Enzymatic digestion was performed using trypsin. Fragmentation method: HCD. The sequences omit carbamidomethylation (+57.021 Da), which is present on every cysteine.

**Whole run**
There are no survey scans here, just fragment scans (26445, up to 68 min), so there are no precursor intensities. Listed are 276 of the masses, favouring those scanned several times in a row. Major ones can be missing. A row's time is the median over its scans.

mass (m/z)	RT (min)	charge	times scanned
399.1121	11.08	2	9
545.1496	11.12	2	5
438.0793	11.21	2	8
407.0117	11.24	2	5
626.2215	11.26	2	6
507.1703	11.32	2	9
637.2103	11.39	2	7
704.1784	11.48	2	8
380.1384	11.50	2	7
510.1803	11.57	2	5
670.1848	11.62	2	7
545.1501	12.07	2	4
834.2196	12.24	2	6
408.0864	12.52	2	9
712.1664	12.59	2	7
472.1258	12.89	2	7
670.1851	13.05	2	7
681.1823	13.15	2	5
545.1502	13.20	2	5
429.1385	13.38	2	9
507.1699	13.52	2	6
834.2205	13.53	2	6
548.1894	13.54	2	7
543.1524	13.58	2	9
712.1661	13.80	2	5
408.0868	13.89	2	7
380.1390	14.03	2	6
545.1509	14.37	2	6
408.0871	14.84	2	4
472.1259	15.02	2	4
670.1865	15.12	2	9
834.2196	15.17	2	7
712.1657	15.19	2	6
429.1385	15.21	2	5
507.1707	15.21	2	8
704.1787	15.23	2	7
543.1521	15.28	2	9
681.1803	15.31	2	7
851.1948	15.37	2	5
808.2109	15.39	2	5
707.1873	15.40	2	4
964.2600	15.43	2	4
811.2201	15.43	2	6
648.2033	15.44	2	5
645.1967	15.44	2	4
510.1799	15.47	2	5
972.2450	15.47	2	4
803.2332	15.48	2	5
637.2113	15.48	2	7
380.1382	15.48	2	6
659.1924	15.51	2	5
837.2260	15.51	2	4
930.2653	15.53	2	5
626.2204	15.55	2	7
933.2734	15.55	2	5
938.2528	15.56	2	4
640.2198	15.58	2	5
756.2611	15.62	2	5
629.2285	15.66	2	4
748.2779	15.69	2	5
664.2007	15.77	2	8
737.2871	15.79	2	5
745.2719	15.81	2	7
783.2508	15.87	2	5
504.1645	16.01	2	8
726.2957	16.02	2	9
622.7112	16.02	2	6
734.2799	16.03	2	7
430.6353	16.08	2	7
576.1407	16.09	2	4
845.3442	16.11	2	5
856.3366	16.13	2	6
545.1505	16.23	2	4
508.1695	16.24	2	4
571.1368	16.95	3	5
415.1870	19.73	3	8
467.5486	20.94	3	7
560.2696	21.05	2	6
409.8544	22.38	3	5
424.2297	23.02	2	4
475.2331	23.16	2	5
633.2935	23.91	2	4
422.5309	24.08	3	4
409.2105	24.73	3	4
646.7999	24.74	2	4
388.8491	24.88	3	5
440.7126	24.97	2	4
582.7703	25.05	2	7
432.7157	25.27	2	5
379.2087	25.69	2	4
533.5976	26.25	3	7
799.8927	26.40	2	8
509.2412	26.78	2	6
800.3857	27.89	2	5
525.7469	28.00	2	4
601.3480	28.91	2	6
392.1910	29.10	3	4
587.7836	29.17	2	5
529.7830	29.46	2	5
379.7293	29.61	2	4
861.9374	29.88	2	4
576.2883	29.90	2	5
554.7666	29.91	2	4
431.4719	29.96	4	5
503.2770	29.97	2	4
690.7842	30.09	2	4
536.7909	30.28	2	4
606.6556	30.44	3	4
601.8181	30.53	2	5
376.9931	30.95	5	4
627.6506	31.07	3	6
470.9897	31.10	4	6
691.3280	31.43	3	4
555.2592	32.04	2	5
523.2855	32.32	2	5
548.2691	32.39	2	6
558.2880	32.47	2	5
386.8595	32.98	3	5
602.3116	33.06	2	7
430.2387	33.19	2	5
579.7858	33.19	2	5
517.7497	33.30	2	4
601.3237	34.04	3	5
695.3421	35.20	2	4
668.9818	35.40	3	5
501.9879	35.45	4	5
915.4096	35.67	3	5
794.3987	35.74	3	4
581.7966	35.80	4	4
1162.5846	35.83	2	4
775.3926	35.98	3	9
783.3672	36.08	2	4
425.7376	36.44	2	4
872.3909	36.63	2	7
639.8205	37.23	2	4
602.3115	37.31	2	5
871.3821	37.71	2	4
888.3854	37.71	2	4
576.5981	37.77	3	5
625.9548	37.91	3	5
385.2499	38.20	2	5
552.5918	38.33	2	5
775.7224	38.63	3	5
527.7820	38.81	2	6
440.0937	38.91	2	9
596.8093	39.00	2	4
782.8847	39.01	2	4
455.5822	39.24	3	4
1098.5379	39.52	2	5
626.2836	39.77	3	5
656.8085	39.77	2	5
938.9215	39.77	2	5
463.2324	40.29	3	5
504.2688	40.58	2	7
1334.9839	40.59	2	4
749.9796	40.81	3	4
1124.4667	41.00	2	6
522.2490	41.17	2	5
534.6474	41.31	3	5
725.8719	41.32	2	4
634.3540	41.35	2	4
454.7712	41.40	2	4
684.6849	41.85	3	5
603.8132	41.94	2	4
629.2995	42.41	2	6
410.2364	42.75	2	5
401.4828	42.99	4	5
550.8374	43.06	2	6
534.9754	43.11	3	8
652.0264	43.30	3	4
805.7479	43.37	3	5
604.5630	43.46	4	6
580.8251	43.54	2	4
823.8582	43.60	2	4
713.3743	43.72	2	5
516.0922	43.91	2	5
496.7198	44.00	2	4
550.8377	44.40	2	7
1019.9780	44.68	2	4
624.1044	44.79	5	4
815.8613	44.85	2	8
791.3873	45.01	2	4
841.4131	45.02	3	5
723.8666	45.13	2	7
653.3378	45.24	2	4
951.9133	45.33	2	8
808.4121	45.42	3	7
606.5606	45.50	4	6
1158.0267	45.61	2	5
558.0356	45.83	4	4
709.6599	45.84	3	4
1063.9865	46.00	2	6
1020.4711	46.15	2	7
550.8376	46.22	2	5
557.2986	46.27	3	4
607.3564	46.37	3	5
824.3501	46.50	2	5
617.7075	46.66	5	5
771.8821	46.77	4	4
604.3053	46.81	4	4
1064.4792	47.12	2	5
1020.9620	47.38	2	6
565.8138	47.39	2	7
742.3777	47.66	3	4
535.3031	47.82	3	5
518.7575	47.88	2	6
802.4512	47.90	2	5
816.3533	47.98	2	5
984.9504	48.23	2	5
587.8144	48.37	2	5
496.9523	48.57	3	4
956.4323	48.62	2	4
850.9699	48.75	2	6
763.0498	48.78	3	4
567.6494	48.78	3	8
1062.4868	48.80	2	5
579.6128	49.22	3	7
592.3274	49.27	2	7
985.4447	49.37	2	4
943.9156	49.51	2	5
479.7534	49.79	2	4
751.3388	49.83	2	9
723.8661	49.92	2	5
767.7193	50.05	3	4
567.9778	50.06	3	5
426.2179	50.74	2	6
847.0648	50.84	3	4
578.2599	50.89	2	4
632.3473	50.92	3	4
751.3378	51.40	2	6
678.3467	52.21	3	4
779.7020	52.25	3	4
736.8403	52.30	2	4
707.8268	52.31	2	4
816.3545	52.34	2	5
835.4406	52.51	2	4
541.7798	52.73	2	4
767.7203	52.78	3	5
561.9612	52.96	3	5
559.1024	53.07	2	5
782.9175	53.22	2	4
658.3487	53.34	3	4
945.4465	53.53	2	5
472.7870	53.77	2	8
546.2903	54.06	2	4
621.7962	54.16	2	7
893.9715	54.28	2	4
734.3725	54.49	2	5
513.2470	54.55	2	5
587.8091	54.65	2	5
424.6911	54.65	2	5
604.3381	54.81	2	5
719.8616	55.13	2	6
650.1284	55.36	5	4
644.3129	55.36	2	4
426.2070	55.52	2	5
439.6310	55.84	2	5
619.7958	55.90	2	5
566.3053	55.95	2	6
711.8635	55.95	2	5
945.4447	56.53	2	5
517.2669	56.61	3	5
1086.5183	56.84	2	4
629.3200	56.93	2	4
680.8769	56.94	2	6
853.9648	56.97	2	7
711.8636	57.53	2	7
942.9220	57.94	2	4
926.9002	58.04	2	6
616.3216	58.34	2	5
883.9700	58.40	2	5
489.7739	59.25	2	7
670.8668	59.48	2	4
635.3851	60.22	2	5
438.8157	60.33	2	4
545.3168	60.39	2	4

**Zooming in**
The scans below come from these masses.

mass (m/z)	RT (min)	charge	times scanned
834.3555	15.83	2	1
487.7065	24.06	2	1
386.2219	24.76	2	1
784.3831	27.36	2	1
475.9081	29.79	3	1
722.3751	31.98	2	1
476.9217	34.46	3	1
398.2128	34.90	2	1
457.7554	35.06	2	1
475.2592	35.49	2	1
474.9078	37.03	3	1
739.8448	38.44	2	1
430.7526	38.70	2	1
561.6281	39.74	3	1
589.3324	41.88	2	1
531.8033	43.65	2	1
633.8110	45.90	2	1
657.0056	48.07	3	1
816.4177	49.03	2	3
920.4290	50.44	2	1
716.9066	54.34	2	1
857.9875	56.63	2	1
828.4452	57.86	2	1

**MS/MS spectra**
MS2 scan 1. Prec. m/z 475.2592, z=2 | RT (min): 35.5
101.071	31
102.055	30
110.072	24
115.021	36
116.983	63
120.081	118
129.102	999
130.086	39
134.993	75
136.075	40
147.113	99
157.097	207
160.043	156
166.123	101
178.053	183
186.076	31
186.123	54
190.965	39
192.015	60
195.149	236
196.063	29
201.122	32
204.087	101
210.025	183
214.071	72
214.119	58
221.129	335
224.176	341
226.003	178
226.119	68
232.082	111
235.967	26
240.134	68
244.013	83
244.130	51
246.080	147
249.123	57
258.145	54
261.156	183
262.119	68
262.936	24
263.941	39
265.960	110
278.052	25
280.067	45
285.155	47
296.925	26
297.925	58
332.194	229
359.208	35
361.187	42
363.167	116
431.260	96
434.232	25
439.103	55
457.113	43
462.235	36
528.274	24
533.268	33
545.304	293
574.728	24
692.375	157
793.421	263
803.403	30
What each peak is: 147.113 (y1 +K) | 261.156 (y2 +N) | 332.194 (y3 +A) | 431.260 (y4 +V) | 545.304 (y5 +N) | 692.375 (y6 +F) | 793.421 (y7 +T) | 157.097 (b2 +GV) | 258.145 (b3 +T) | 803.403 (b8) | 130.086 (y1-NH3) | 244.130 (y2-NH3) | 528.274 (y5-NH3) | 240.134 (b3-H2O) | 129.102 (a2) | 186.123 (NV-CO internal) | 201.122 (VT internal) | 214.119 (NV internal) | 221.129 (TF-CO internal) | 249.123 (TF internal) | 262.119 (FN internal) | 285.155 (NVA internal) | 361.187 (FNV internal) | 363.167 (TFN internal) | 462.235 (VTFN internal) | 120.081 (F immonium)
Sequence: GVTFNVANK
Probability correct: 0.99

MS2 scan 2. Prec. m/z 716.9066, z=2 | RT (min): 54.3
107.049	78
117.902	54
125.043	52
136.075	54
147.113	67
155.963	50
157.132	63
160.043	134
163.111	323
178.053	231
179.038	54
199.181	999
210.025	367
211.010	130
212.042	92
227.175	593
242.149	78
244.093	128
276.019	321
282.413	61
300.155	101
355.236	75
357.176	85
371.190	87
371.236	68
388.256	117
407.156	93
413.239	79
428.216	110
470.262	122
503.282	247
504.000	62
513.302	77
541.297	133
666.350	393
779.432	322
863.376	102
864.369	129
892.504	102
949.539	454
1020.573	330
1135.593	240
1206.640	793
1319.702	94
What each peak is: 147.113 (y1 +K) | 388.256 (y3 +QL) | 503.282 (y4 +D) | 666.350 (y5 +Y) | 779.432 (y6 +L) | 892.504 (y7 +L) | 949.539 (y8 +G) | 1020.573 (y9 +A) | 1135.593 (y10 +D) | 1206.640 (y11 +A) | 1319.702 (y12 +L) | 227.175 (b2 +IL) | 413.239 (b4 +AD) | 541.297 (b6 +AG) | 371.236 (y3-NH3) | 199.181 (a2) | 513.302 (a6) | 242.149 (QL internal) | 244.093 (DQ internal) | 300.155 (LAD internal) | 355.236 (AGLL internal) | 357.176 (DQL internal) | 371.190 (LADA internal) | 407.156 (YDQ internal) | 136.075 (Y immonium)
Sequence: ILADAGLLYDQLK
Probability correct: 0.70
Other possibilities: LLADAGLLYDQLK, probability 0.30

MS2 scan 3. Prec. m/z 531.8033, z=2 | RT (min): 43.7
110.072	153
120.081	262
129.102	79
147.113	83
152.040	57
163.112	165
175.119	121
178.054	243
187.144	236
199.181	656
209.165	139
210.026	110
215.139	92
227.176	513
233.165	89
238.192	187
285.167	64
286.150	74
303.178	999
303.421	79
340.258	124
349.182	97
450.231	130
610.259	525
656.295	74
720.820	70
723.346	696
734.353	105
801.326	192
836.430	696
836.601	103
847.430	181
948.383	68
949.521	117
What each peak is: 175.119 (y1 +R) | 349.182 (y3 +SS) | 450.231 (y4 +T) | 610.259 (y5 +C) | 723.346 (y6 +L) | 836.430 (y7 +I) | 949.521 (y8 +L) | 227.176 (b2 +LL) | 340.258 (b3 +I) | 209.165 (b2-H2O) | 199.181 (a2)
Sequence: LLILCTSSR
Probability correct: 0.99

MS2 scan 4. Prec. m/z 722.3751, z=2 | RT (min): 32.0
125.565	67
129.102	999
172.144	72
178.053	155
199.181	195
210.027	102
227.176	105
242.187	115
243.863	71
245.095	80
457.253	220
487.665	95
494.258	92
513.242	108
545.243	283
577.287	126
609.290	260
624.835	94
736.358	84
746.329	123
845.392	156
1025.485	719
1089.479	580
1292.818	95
What each peak is: 457.253 (y4) | 746.329 (y6 +CE) | 845.392 (y7 +V) | 1089.479 (y9 +PM[+15.9949]) | 545.243 (y9²⁺) | 609.290 (y10²⁺ +K) | 227.176 (b2 +LL) | 494.258 (b8²⁺) | 1025.485 (y9-CH4SO) | 513.242 (y9-CH4SO²⁺) | 199.181 (a2) | 242.187 (LK internal) | 245.095 (PM[+15.9949] internal)
Sequence: LLKPM[+15.9949]VCEPGQR
Probability correct: 0.90

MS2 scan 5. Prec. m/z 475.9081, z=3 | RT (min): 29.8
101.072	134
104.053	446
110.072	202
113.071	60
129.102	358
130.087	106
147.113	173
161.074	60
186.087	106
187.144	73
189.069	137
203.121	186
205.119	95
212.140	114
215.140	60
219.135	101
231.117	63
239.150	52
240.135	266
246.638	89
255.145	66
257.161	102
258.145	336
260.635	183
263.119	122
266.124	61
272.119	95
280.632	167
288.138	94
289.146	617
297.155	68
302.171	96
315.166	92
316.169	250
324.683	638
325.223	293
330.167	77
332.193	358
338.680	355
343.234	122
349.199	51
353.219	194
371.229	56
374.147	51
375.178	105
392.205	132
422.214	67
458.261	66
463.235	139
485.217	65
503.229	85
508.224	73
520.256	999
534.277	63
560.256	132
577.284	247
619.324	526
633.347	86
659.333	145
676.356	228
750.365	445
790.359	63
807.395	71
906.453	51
What each peak is: nothing assigned
Sequence: no peptide assigned

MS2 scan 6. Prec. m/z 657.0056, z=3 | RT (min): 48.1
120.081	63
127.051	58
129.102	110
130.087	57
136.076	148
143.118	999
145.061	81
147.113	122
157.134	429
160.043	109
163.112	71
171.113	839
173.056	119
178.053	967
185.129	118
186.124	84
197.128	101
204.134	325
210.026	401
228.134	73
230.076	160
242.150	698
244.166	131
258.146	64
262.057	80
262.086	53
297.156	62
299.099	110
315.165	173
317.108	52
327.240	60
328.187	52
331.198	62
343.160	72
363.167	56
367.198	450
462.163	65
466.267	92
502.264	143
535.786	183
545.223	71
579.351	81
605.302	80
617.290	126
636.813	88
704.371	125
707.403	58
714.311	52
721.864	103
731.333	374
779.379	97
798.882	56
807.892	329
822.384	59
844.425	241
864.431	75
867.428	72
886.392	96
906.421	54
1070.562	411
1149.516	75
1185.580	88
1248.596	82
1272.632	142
What each peak is: 147.113 (y1 +K) | 204.134 (y2 +G) | 367.198 (y3 +Y) | 466.267 (y4 +V) | 579.351 (y5 +L) | 707.403 (y6 +Q) | 1070.562 (y9 +PEH) | 535.786 (y9²⁺) | 1185.580 (y10 +D) | 1272.632 (y11 +S) | 636.813 (y11²⁺) | 721.864 (y13²⁺ +GL) | 779.379 (y14²⁺ +N[+0.9840]) | 807.892 (y15²⁺ +G) | 864.431 (y16²⁺ +I) | 171.113 (b2 +GI) | 242.150 (b3 +A) | 129.102 (y1-H2O) | 130.087 (y1-NH3) | 186.124 (y2-H2O) | 798.882 (y15-H2O²⁺) | 143.118 (a2) | 145.061 (GN[+0.9840]-CO internal) | 157.134 (IA-CO internal) | 173.056 (GN[+0.9840] internal) | 185.129 (IA internal) | 230.076 (GN[+0.9840]G internal) | 258.146 (GLS internal) | 343.160 (IGN[+0.9840]G internal) | 605.302 (PEHQL internal) | 704.371 (PEHQLV internal) | 136.076 (Y immonium)
Sequence: GIAIGN[+0.9840]GLSDPEHQLVYGK
Probability correct: 0.98

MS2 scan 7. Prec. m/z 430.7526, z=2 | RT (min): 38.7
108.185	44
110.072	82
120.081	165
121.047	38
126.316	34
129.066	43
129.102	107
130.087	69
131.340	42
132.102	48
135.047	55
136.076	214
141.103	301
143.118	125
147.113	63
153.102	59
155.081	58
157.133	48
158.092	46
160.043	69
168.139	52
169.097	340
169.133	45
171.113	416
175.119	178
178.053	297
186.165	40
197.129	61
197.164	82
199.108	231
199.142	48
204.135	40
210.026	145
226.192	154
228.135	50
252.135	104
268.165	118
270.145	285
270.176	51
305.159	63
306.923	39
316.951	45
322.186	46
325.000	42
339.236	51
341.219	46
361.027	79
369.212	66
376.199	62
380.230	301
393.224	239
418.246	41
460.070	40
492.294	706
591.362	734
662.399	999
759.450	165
What each peak is: 175.119 (y1 +R) | 322.186 (y2 +F) | 393.224 (y3 +A) | 492.294 (y4 +V) | 591.362 (y5 +V) | 662.399 (y6 +A) | 759.450 (y7 +P) | 380.230 (y7²⁺) | 199.108 (b2 +TP) | 270.145 (b3 +A) | 369.212 (b4 +V) | 158.092 (y1-NH3) | 305.159 (y2-NH3) | 376.199 (y3-NH3) | 252.135 (b3-H2O) | 171.113 (a2) | 341.219 (a4) | 141.103 (PA-CO internal) | 169.097 (PA internal) | 199.142 (VV internal) | 268.165 (PAV internal) | 120.081 (F immonium)
Sequence: TPAVVAFR
Probability correct: 0.99

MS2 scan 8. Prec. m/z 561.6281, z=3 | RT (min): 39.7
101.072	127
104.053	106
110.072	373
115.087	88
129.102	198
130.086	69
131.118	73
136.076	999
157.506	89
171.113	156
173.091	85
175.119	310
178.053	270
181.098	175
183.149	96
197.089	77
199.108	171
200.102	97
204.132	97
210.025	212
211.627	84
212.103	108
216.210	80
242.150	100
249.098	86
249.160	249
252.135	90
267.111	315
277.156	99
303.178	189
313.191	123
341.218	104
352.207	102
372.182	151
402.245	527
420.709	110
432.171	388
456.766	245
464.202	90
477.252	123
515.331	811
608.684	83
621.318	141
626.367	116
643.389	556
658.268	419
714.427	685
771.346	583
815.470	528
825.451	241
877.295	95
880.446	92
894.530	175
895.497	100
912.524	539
What each peak is: 175.119 (y1 +R) | 303.178 (y2 +Q) | 402.245 (y3 +V) | 515.331 (y4 +L) | 643.389 (y5 +Q) | 714.427 (y6 +A) | 815.470 (y7 +T) | 912.524 (y8 +P) | 456.766 (y8²⁺) | 432.171 (b3 +MYH) | 658.268 (b5 +EP) | 771.346 (b6 +I) | 895.497 (y8-NH3) | 171.113 (PT-CO internal) | 173.091 (TA internal) | 181.098 (PT-H2O internal) | 199.108 (PT internal) | 200.102 (AQ internal) | 242.150 (QL internal) | 249.098 (HE-H2O internal) | 267.111 (HE internal) | 341.218 (QLV internal) | 101.072 (Q immonium) | 104.053 (M immonium) | 110.072 (H immonium) | 136.076 (Y immonium)
Sequence: MYHEPIPTAQLVQR
Probability correct: 0.98

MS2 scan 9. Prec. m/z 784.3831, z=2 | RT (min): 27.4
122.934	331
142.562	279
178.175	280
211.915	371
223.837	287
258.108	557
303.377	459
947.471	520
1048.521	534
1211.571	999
What each peak is: 947.471 (y9) | 1048.521 (y10 +T) | 1211.571 (y11 +Y) | 258.108 (b3 +EGA)
Sequence: EGAVYTAETAQGDKK
Probability correct: 0.90

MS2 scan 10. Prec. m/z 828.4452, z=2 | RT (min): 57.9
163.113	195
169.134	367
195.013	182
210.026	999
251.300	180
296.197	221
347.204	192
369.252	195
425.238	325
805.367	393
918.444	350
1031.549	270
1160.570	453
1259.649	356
What each peak is: 347.204 (y3 +ATR) | 805.367 (y7) | 918.444 (y8 +L) | 1031.549 (y9 +I) | 1160.570 (y10 +E) | 1259.649 (y11 +V) | 296.197 (PVV internal) | 425.238 (PVVE internal)
Sequence: LSPVVEILDVDEATR
Probability correct: 0.90

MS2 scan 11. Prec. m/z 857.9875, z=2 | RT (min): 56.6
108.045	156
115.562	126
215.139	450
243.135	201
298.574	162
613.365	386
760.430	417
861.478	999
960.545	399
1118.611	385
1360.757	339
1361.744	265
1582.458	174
What each peak is: 760.430 (y6) | 861.478 (y7 +T) | 215.139 (b2 +TL) | 613.365 (b6) | 243.135 (LE internal)
Sequence: TLVGLELQTKEVEQK
Probability correct: 0.60

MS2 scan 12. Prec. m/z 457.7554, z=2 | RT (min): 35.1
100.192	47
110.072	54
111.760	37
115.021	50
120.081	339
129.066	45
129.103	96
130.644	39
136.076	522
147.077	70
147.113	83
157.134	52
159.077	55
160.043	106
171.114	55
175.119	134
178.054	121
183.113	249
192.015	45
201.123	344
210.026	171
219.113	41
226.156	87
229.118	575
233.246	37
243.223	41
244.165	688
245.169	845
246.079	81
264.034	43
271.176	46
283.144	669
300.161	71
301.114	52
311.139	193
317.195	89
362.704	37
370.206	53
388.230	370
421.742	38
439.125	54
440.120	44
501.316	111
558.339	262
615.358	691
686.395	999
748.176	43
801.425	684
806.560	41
What each peak is: 175.119 (y1 +R) | 317.195 (y3 +AA) | 388.230 (y4 +A) | 501.316 (y5 +L) | 558.339 (y6 +G) | 615.358 (y7 +G) | 686.395 (y8 +A) | 801.425 (y9 +D) | 229.118 (b2 +LD) | 300.161 (b3 +A) | 201.123 (a2) | 129.066 (AG internal) | 171.114 (GL internal) | 301.114 (DAGG internal)
Sequence: LDAGGLAAAR
Probability correct: 0.99

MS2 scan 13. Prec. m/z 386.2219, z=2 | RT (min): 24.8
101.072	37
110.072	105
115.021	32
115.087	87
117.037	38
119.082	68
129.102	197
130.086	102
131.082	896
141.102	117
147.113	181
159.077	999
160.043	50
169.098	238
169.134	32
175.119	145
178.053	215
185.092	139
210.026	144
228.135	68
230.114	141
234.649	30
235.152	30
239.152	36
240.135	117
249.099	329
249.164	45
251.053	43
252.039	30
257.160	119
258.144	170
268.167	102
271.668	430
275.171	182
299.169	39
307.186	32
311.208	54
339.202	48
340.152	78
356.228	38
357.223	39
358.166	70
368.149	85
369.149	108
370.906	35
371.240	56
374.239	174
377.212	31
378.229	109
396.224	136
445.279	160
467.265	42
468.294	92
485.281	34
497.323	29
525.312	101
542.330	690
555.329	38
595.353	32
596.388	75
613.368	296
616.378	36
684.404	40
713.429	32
What each peak is: 147.113 (y1 +K) | 275.171 (y2 +Q) | 374.239 (y3 +V) | 445.279 (y4 +A) | 542.330 (y5 +P) | 271.668 (y5²⁺) | 613.368 (y6 +A) | 307.186 (y6²⁺) | 684.404 (y7 +A) | 159.077 (b2 +SA) | 230.114 (b3 +A) | 129.102 (y1-H2O) | 130.086 (y1-NH3) | 257.160 (y2-H2O) | 258.144 (y2-NH3) | 356.228 (y3-H2O) | 131.082 (a2) | 377.212 (precursor-H2O²⁺) | 141.102 (AP-CO internal) | 169.098 (AP internal) | 228.135 (VQ internal) | 240.135 (AAP internal) | 268.167 (PAV internal) | 299.169 (AVQ internal) | 339.202 (APAV internal) | 396.224 (PAVQ internal) | 101.072 (Q immonium)
Sequence: SAAPAVQK
Probability correct: 0.99

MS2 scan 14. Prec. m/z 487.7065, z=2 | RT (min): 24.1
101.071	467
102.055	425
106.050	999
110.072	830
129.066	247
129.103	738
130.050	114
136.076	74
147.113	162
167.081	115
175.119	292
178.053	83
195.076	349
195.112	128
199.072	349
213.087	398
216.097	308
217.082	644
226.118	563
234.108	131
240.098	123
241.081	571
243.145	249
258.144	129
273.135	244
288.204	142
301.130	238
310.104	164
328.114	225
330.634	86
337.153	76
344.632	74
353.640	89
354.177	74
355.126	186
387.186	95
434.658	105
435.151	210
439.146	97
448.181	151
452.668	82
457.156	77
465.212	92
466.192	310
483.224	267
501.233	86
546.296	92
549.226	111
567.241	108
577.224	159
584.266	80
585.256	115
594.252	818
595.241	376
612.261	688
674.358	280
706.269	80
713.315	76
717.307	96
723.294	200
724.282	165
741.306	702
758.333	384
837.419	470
What each peak is: 106.050 (y1 +S) | 234.108 (y2 +Q) | 241.081 (b2 +[-17.0265]-QE) | 355.126 (b3 +N) | 483.224 (b4 +K) | 612.261 (b5 +E) | 741.306 (b6 +E) | 216.097 (y2-H2O) | 217.082 (y2-NH3) | 717.307 (y6-NH3) | 465.212 (b4-H2O) | 466.192 (b4-NH3) | 594.252 (b5-H2O) | 595.241 (b5-NH3) | 723.294 (b6-H2O) | 724.282 (b6-NH3) | 213.087 (a2) | 584.266 (a5) | 713.315 (a6) | 243.145 (NK internal) | 258.144 (KE internal) | 387.186 (KEE internal) | 501.233 (ENKE internal) | 101.071 (Q immonium) | 102.055 (E immonium)
Sequence: [-17.0265]-QENKEEQS
Probability correct: 0.99

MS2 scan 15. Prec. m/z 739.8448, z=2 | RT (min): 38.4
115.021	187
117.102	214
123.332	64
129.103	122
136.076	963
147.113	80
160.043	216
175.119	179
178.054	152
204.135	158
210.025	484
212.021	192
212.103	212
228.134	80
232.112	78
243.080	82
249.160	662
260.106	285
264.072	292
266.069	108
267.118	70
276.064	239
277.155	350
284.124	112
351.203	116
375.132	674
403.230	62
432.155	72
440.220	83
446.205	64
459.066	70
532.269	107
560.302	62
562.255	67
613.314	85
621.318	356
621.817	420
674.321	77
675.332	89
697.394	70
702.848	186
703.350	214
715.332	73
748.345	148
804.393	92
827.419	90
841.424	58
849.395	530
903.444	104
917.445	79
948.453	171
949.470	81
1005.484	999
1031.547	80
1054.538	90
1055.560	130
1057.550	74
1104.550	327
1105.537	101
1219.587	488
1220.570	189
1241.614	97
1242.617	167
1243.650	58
What each peak is: 175.119 (y1 +R) | 403.230 (y3 +ID) | 532.269 (y4 +E) | 748.345 (y6 +TD) | 849.395 (y7 +T) | 948.453 (y8 +V) | 1005.484 (y9 +G) | 1104.550 (y10 +V) | 1219.587 (y11 +D) | 260.106 (b2 +VC) | 375.132 (b3 +D) | 232.112 (a2) | 432.155 (CDVG internal)
Sequence: VCDVGVTTDEIDR
Probability correct: 0.99

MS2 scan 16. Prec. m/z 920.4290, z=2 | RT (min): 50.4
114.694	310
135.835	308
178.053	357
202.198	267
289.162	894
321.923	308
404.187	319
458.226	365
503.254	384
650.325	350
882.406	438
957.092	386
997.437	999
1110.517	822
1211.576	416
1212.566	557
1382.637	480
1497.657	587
What each peak is: 289.162 (y2 +NR) | 404.187 (y3 +D) | 503.254 (y4 +V) | 650.325 (y5 +F) | 882.406 (y7 +TM) | 997.437 (y8 +D) | 1110.517 (y9 +I) | 1211.576 (y10 +T) | 1382.637 (y12 +GN) | 1497.657 (y13 +D) | 458.226 (b5)
Sequence: IGTADGNTIDTMFVDNR
Probability correct: 0.99

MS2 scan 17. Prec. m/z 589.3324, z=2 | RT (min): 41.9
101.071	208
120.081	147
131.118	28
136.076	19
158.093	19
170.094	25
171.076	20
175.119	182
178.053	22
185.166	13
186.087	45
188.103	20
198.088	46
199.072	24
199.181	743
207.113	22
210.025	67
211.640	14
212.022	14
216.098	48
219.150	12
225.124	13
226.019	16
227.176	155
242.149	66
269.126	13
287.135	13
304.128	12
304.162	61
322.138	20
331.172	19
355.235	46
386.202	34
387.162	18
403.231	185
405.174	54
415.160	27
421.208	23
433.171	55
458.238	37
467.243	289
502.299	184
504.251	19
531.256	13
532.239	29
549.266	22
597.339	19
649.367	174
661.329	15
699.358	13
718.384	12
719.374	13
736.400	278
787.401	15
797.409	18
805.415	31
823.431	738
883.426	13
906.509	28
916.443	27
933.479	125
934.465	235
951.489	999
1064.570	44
What each peak is: nothing assigned
Sequence: unknown

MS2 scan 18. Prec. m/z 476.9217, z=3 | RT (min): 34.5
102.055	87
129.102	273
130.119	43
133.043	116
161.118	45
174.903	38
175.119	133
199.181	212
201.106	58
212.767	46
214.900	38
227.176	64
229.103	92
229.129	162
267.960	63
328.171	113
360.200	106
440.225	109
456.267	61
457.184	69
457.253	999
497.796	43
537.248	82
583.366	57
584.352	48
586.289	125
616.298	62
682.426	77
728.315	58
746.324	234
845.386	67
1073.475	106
What each peak is: 175.119 (y1 +R) | 360.200 (y3 +GQ) | 457.253 (y4 +P) | 229.129 (y4²⁺) | 586.289 (y5 +E) | 746.324 (y6 +C) | 845.386 (y7 +V) | 1073.475 (y9 +PM) | 537.248 (y9²⁺) | 227.176 (b2 +LL) | 583.366 (b5 +KPM) | 682.426 (b6 +V) | 440.225 (y4-NH3) | 728.315 (y6-H2O) | 199.181 (a2) | 201.106 (PM-CO internal) | 229.103 (PM internal) | 328.171 (PMV internal) | 456.267 (KPMV internal) | 102.055 (E immonium) | 133.043 (C(cam) immonium)
Sequence: LLKPMVCEPGQR with an M+1 precursor
Probability correct: 0.99

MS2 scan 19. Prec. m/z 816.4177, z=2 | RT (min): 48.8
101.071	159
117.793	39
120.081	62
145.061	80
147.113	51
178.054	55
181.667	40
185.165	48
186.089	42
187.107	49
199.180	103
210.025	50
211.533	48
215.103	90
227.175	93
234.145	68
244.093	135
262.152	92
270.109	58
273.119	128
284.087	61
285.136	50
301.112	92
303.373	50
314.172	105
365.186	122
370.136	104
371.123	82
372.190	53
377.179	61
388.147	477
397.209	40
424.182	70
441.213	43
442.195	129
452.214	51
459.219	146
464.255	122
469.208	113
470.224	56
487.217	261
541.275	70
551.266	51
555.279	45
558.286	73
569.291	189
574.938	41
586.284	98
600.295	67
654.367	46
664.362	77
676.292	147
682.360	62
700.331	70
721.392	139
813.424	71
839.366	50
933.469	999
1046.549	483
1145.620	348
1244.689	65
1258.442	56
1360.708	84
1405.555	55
What each peak is: 147.113 (y1 +K) | 234.145 (y2 +S) | 365.186 (y3 +M) | 464.255 (y4 +V) | 664.362 (y6 +SL) | 721.392 (y7 +G) | 933.469 (y9 +PD) | 1046.549 (y10 +L) | 1145.620 (y11 +V) | 1244.689 (y12 +V) | 145.061 (b2 +SG) | 273.119 (b3 +Q) | 388.147 (b4 +D) | 487.217 (b5 +V) | 586.284 (b6 +V) | 370.136 (b4-H2O) | 371.123 (b4-NH3) | 469.208 (b5-H2O) | 459.219 (a5) | 558.286 (a6) | 186.089 (GQ internal) | 187.107 (DV-CO internal) | 215.103 (DV internal) | 244.093 (QD internal) | 270.109 (PDG internal) | 301.112 (GQD internal) | 314.172 (DVV internal) | 470.224 (PDGSL internal) | 569.291 (PDGSLV internal) | 101.071 (Q immonium)
Sequence: SGQDVVLPDGSLVMSK
Probability correct: 0.99

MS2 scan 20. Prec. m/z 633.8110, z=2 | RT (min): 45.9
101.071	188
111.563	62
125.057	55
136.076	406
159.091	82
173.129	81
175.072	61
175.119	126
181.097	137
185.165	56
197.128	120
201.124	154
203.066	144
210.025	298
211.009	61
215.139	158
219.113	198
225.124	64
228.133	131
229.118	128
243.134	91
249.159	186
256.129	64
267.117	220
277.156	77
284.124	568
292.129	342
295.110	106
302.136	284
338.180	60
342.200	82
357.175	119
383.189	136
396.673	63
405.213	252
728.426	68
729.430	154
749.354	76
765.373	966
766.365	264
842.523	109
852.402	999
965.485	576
What each peak is: 175.119 (y1 +R) | 765.373 (y6) | 383.189 (y6²⁺) | 852.402 (y7 +S) | 965.485 (y8 +L) | 203.066 (b2 +DS) | 302.136 (b3 +V) | 284.124 (b3-H2O) | 175.072 (a2) | 173.129 (LS-CO internal) | 201.124 (LS internal) | 256.129 (SPA internal) | 136.076 (Y immonium)
Sequence: DSVLSPACYVR
Probability correct: 0.99

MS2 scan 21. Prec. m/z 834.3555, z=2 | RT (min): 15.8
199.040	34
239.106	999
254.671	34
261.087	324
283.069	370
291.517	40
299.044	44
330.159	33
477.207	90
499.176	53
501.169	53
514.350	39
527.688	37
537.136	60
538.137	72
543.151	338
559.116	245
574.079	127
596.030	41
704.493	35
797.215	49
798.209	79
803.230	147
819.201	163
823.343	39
What each peak is: nothing assigned
Sequence: unknown

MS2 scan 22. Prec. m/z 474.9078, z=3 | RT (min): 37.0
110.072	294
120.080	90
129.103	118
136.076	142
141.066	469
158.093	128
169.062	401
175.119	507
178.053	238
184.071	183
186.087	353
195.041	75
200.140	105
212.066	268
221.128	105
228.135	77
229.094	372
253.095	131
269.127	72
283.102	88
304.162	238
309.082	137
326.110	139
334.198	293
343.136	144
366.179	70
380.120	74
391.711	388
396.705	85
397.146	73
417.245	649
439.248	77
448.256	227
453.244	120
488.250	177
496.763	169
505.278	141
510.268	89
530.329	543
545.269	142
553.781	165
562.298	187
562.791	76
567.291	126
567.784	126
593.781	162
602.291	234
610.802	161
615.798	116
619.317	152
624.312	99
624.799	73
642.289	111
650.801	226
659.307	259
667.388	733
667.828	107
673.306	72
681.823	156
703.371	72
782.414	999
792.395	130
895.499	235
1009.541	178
What each peak is: 175.119 (y1 +R) | 304.162 (y2 +E) | 417.245 (y3 +L) | 530.329 (y4 +L) | 667.388 (y5 +H) | 334.198 (y5²⁺) | 782.414 (y6 +D) | 391.711 (y6²⁺) | 895.499 (y7 +I) | 448.256 (y7²⁺) | 1009.541 (y8 +N) | 505.278 (y8²⁺) | 562.298 (y9²⁺ +N) | 619.317 (y10²⁺ +N) | 186.087 (b2 +AN) | 624.799 (b11²⁺) | 439.248 (y7-H2O²⁺) | 496.763 (y8-NH3²⁺) | 553.781 (y9-NH3²⁺) | 610.802 (y10-NH3²⁺) | 667.828 (y11-NH3²⁺) | 169.062 (b2-NH3) | 283.102 (b3-NH3) | 397.146 (b4-NH3) | 615.798 (b11-H2O²⁺) | 158.093 (a2) | 200.140 (NI-CO internal) | 228.135 (NI internal) | 229.094 (NN internal) | 253.095 (DH internal) | 343.136 (NNN internal) | 366.179 (IDH internal) | 110.072 (H immonium)
Sequence: ANNNNIDHLLER
Probability correct: 0.99

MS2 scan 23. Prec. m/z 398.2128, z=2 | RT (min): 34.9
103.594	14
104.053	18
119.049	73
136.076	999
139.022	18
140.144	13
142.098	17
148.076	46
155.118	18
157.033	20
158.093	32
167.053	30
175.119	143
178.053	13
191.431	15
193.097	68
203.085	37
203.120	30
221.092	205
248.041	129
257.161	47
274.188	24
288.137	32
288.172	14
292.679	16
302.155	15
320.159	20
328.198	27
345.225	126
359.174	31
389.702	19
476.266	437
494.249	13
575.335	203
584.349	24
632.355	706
What each peak is: 175.119 (y1 +R) | 274.188 (y2 +V) | 345.225 (y3 +A) | 476.266 (y4 +M) | 575.335 (y5 +V) | 288.172 (y5²⁺) | 632.355 (y6 +G) | 221.092 (b2 +YG) | 320.159 (b3 +V) | 158.093 (y1-NH3) | 257.161 (y2-NH3) | 328.198 (y3-NH3) | 193.097 (a2) | 389.702 (precursor-NH3²⁺) | 203.085 (MA internal) | 288.137 (GVM internal) | 302.155 (VMA internal) | 359.174 (GVMA internal) | 104.053 (M immonium) | 136.076 (Y immonium)
Sequence: YGVMAVR
Probability correct: 0.99

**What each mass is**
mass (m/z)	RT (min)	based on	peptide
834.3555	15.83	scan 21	unlabelled
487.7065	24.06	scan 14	[-17.0265]-QENKEEQS
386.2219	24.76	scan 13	SAAPAVQK
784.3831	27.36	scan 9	EGAVYTAETAQGDKK
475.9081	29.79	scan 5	unlabelled
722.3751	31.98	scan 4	LLKPM[+15.9949]VCEPGQR
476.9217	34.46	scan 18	LLKPMVCEPGQR with an M+1 precursor
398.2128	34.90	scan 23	YGVMAVR
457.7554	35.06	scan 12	LDAGGLAAAR
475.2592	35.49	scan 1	GVTFNVANK
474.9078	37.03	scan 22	ANNNNIDHLLER
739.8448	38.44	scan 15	VCDVGVTTDEIDR
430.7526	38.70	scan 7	TPAVVAFR
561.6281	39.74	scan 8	MYHEPIPTAQLVQR
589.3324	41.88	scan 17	unlabelled
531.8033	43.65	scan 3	LLILCTSSR
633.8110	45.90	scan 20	DSVLSPACYVR
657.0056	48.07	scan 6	GIAIGN[+0.9840]GLSDPEHQLVYGK
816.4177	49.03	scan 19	SGQDVVLPDGSLVMSK
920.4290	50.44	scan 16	IGTADGNTIDTMFVDNR
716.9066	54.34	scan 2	ILADAGLLYDQLK (I or L uncertain)
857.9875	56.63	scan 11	TLVGLELQTKEVEQK (uncertain)
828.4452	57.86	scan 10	LSPVVEILDVDEATR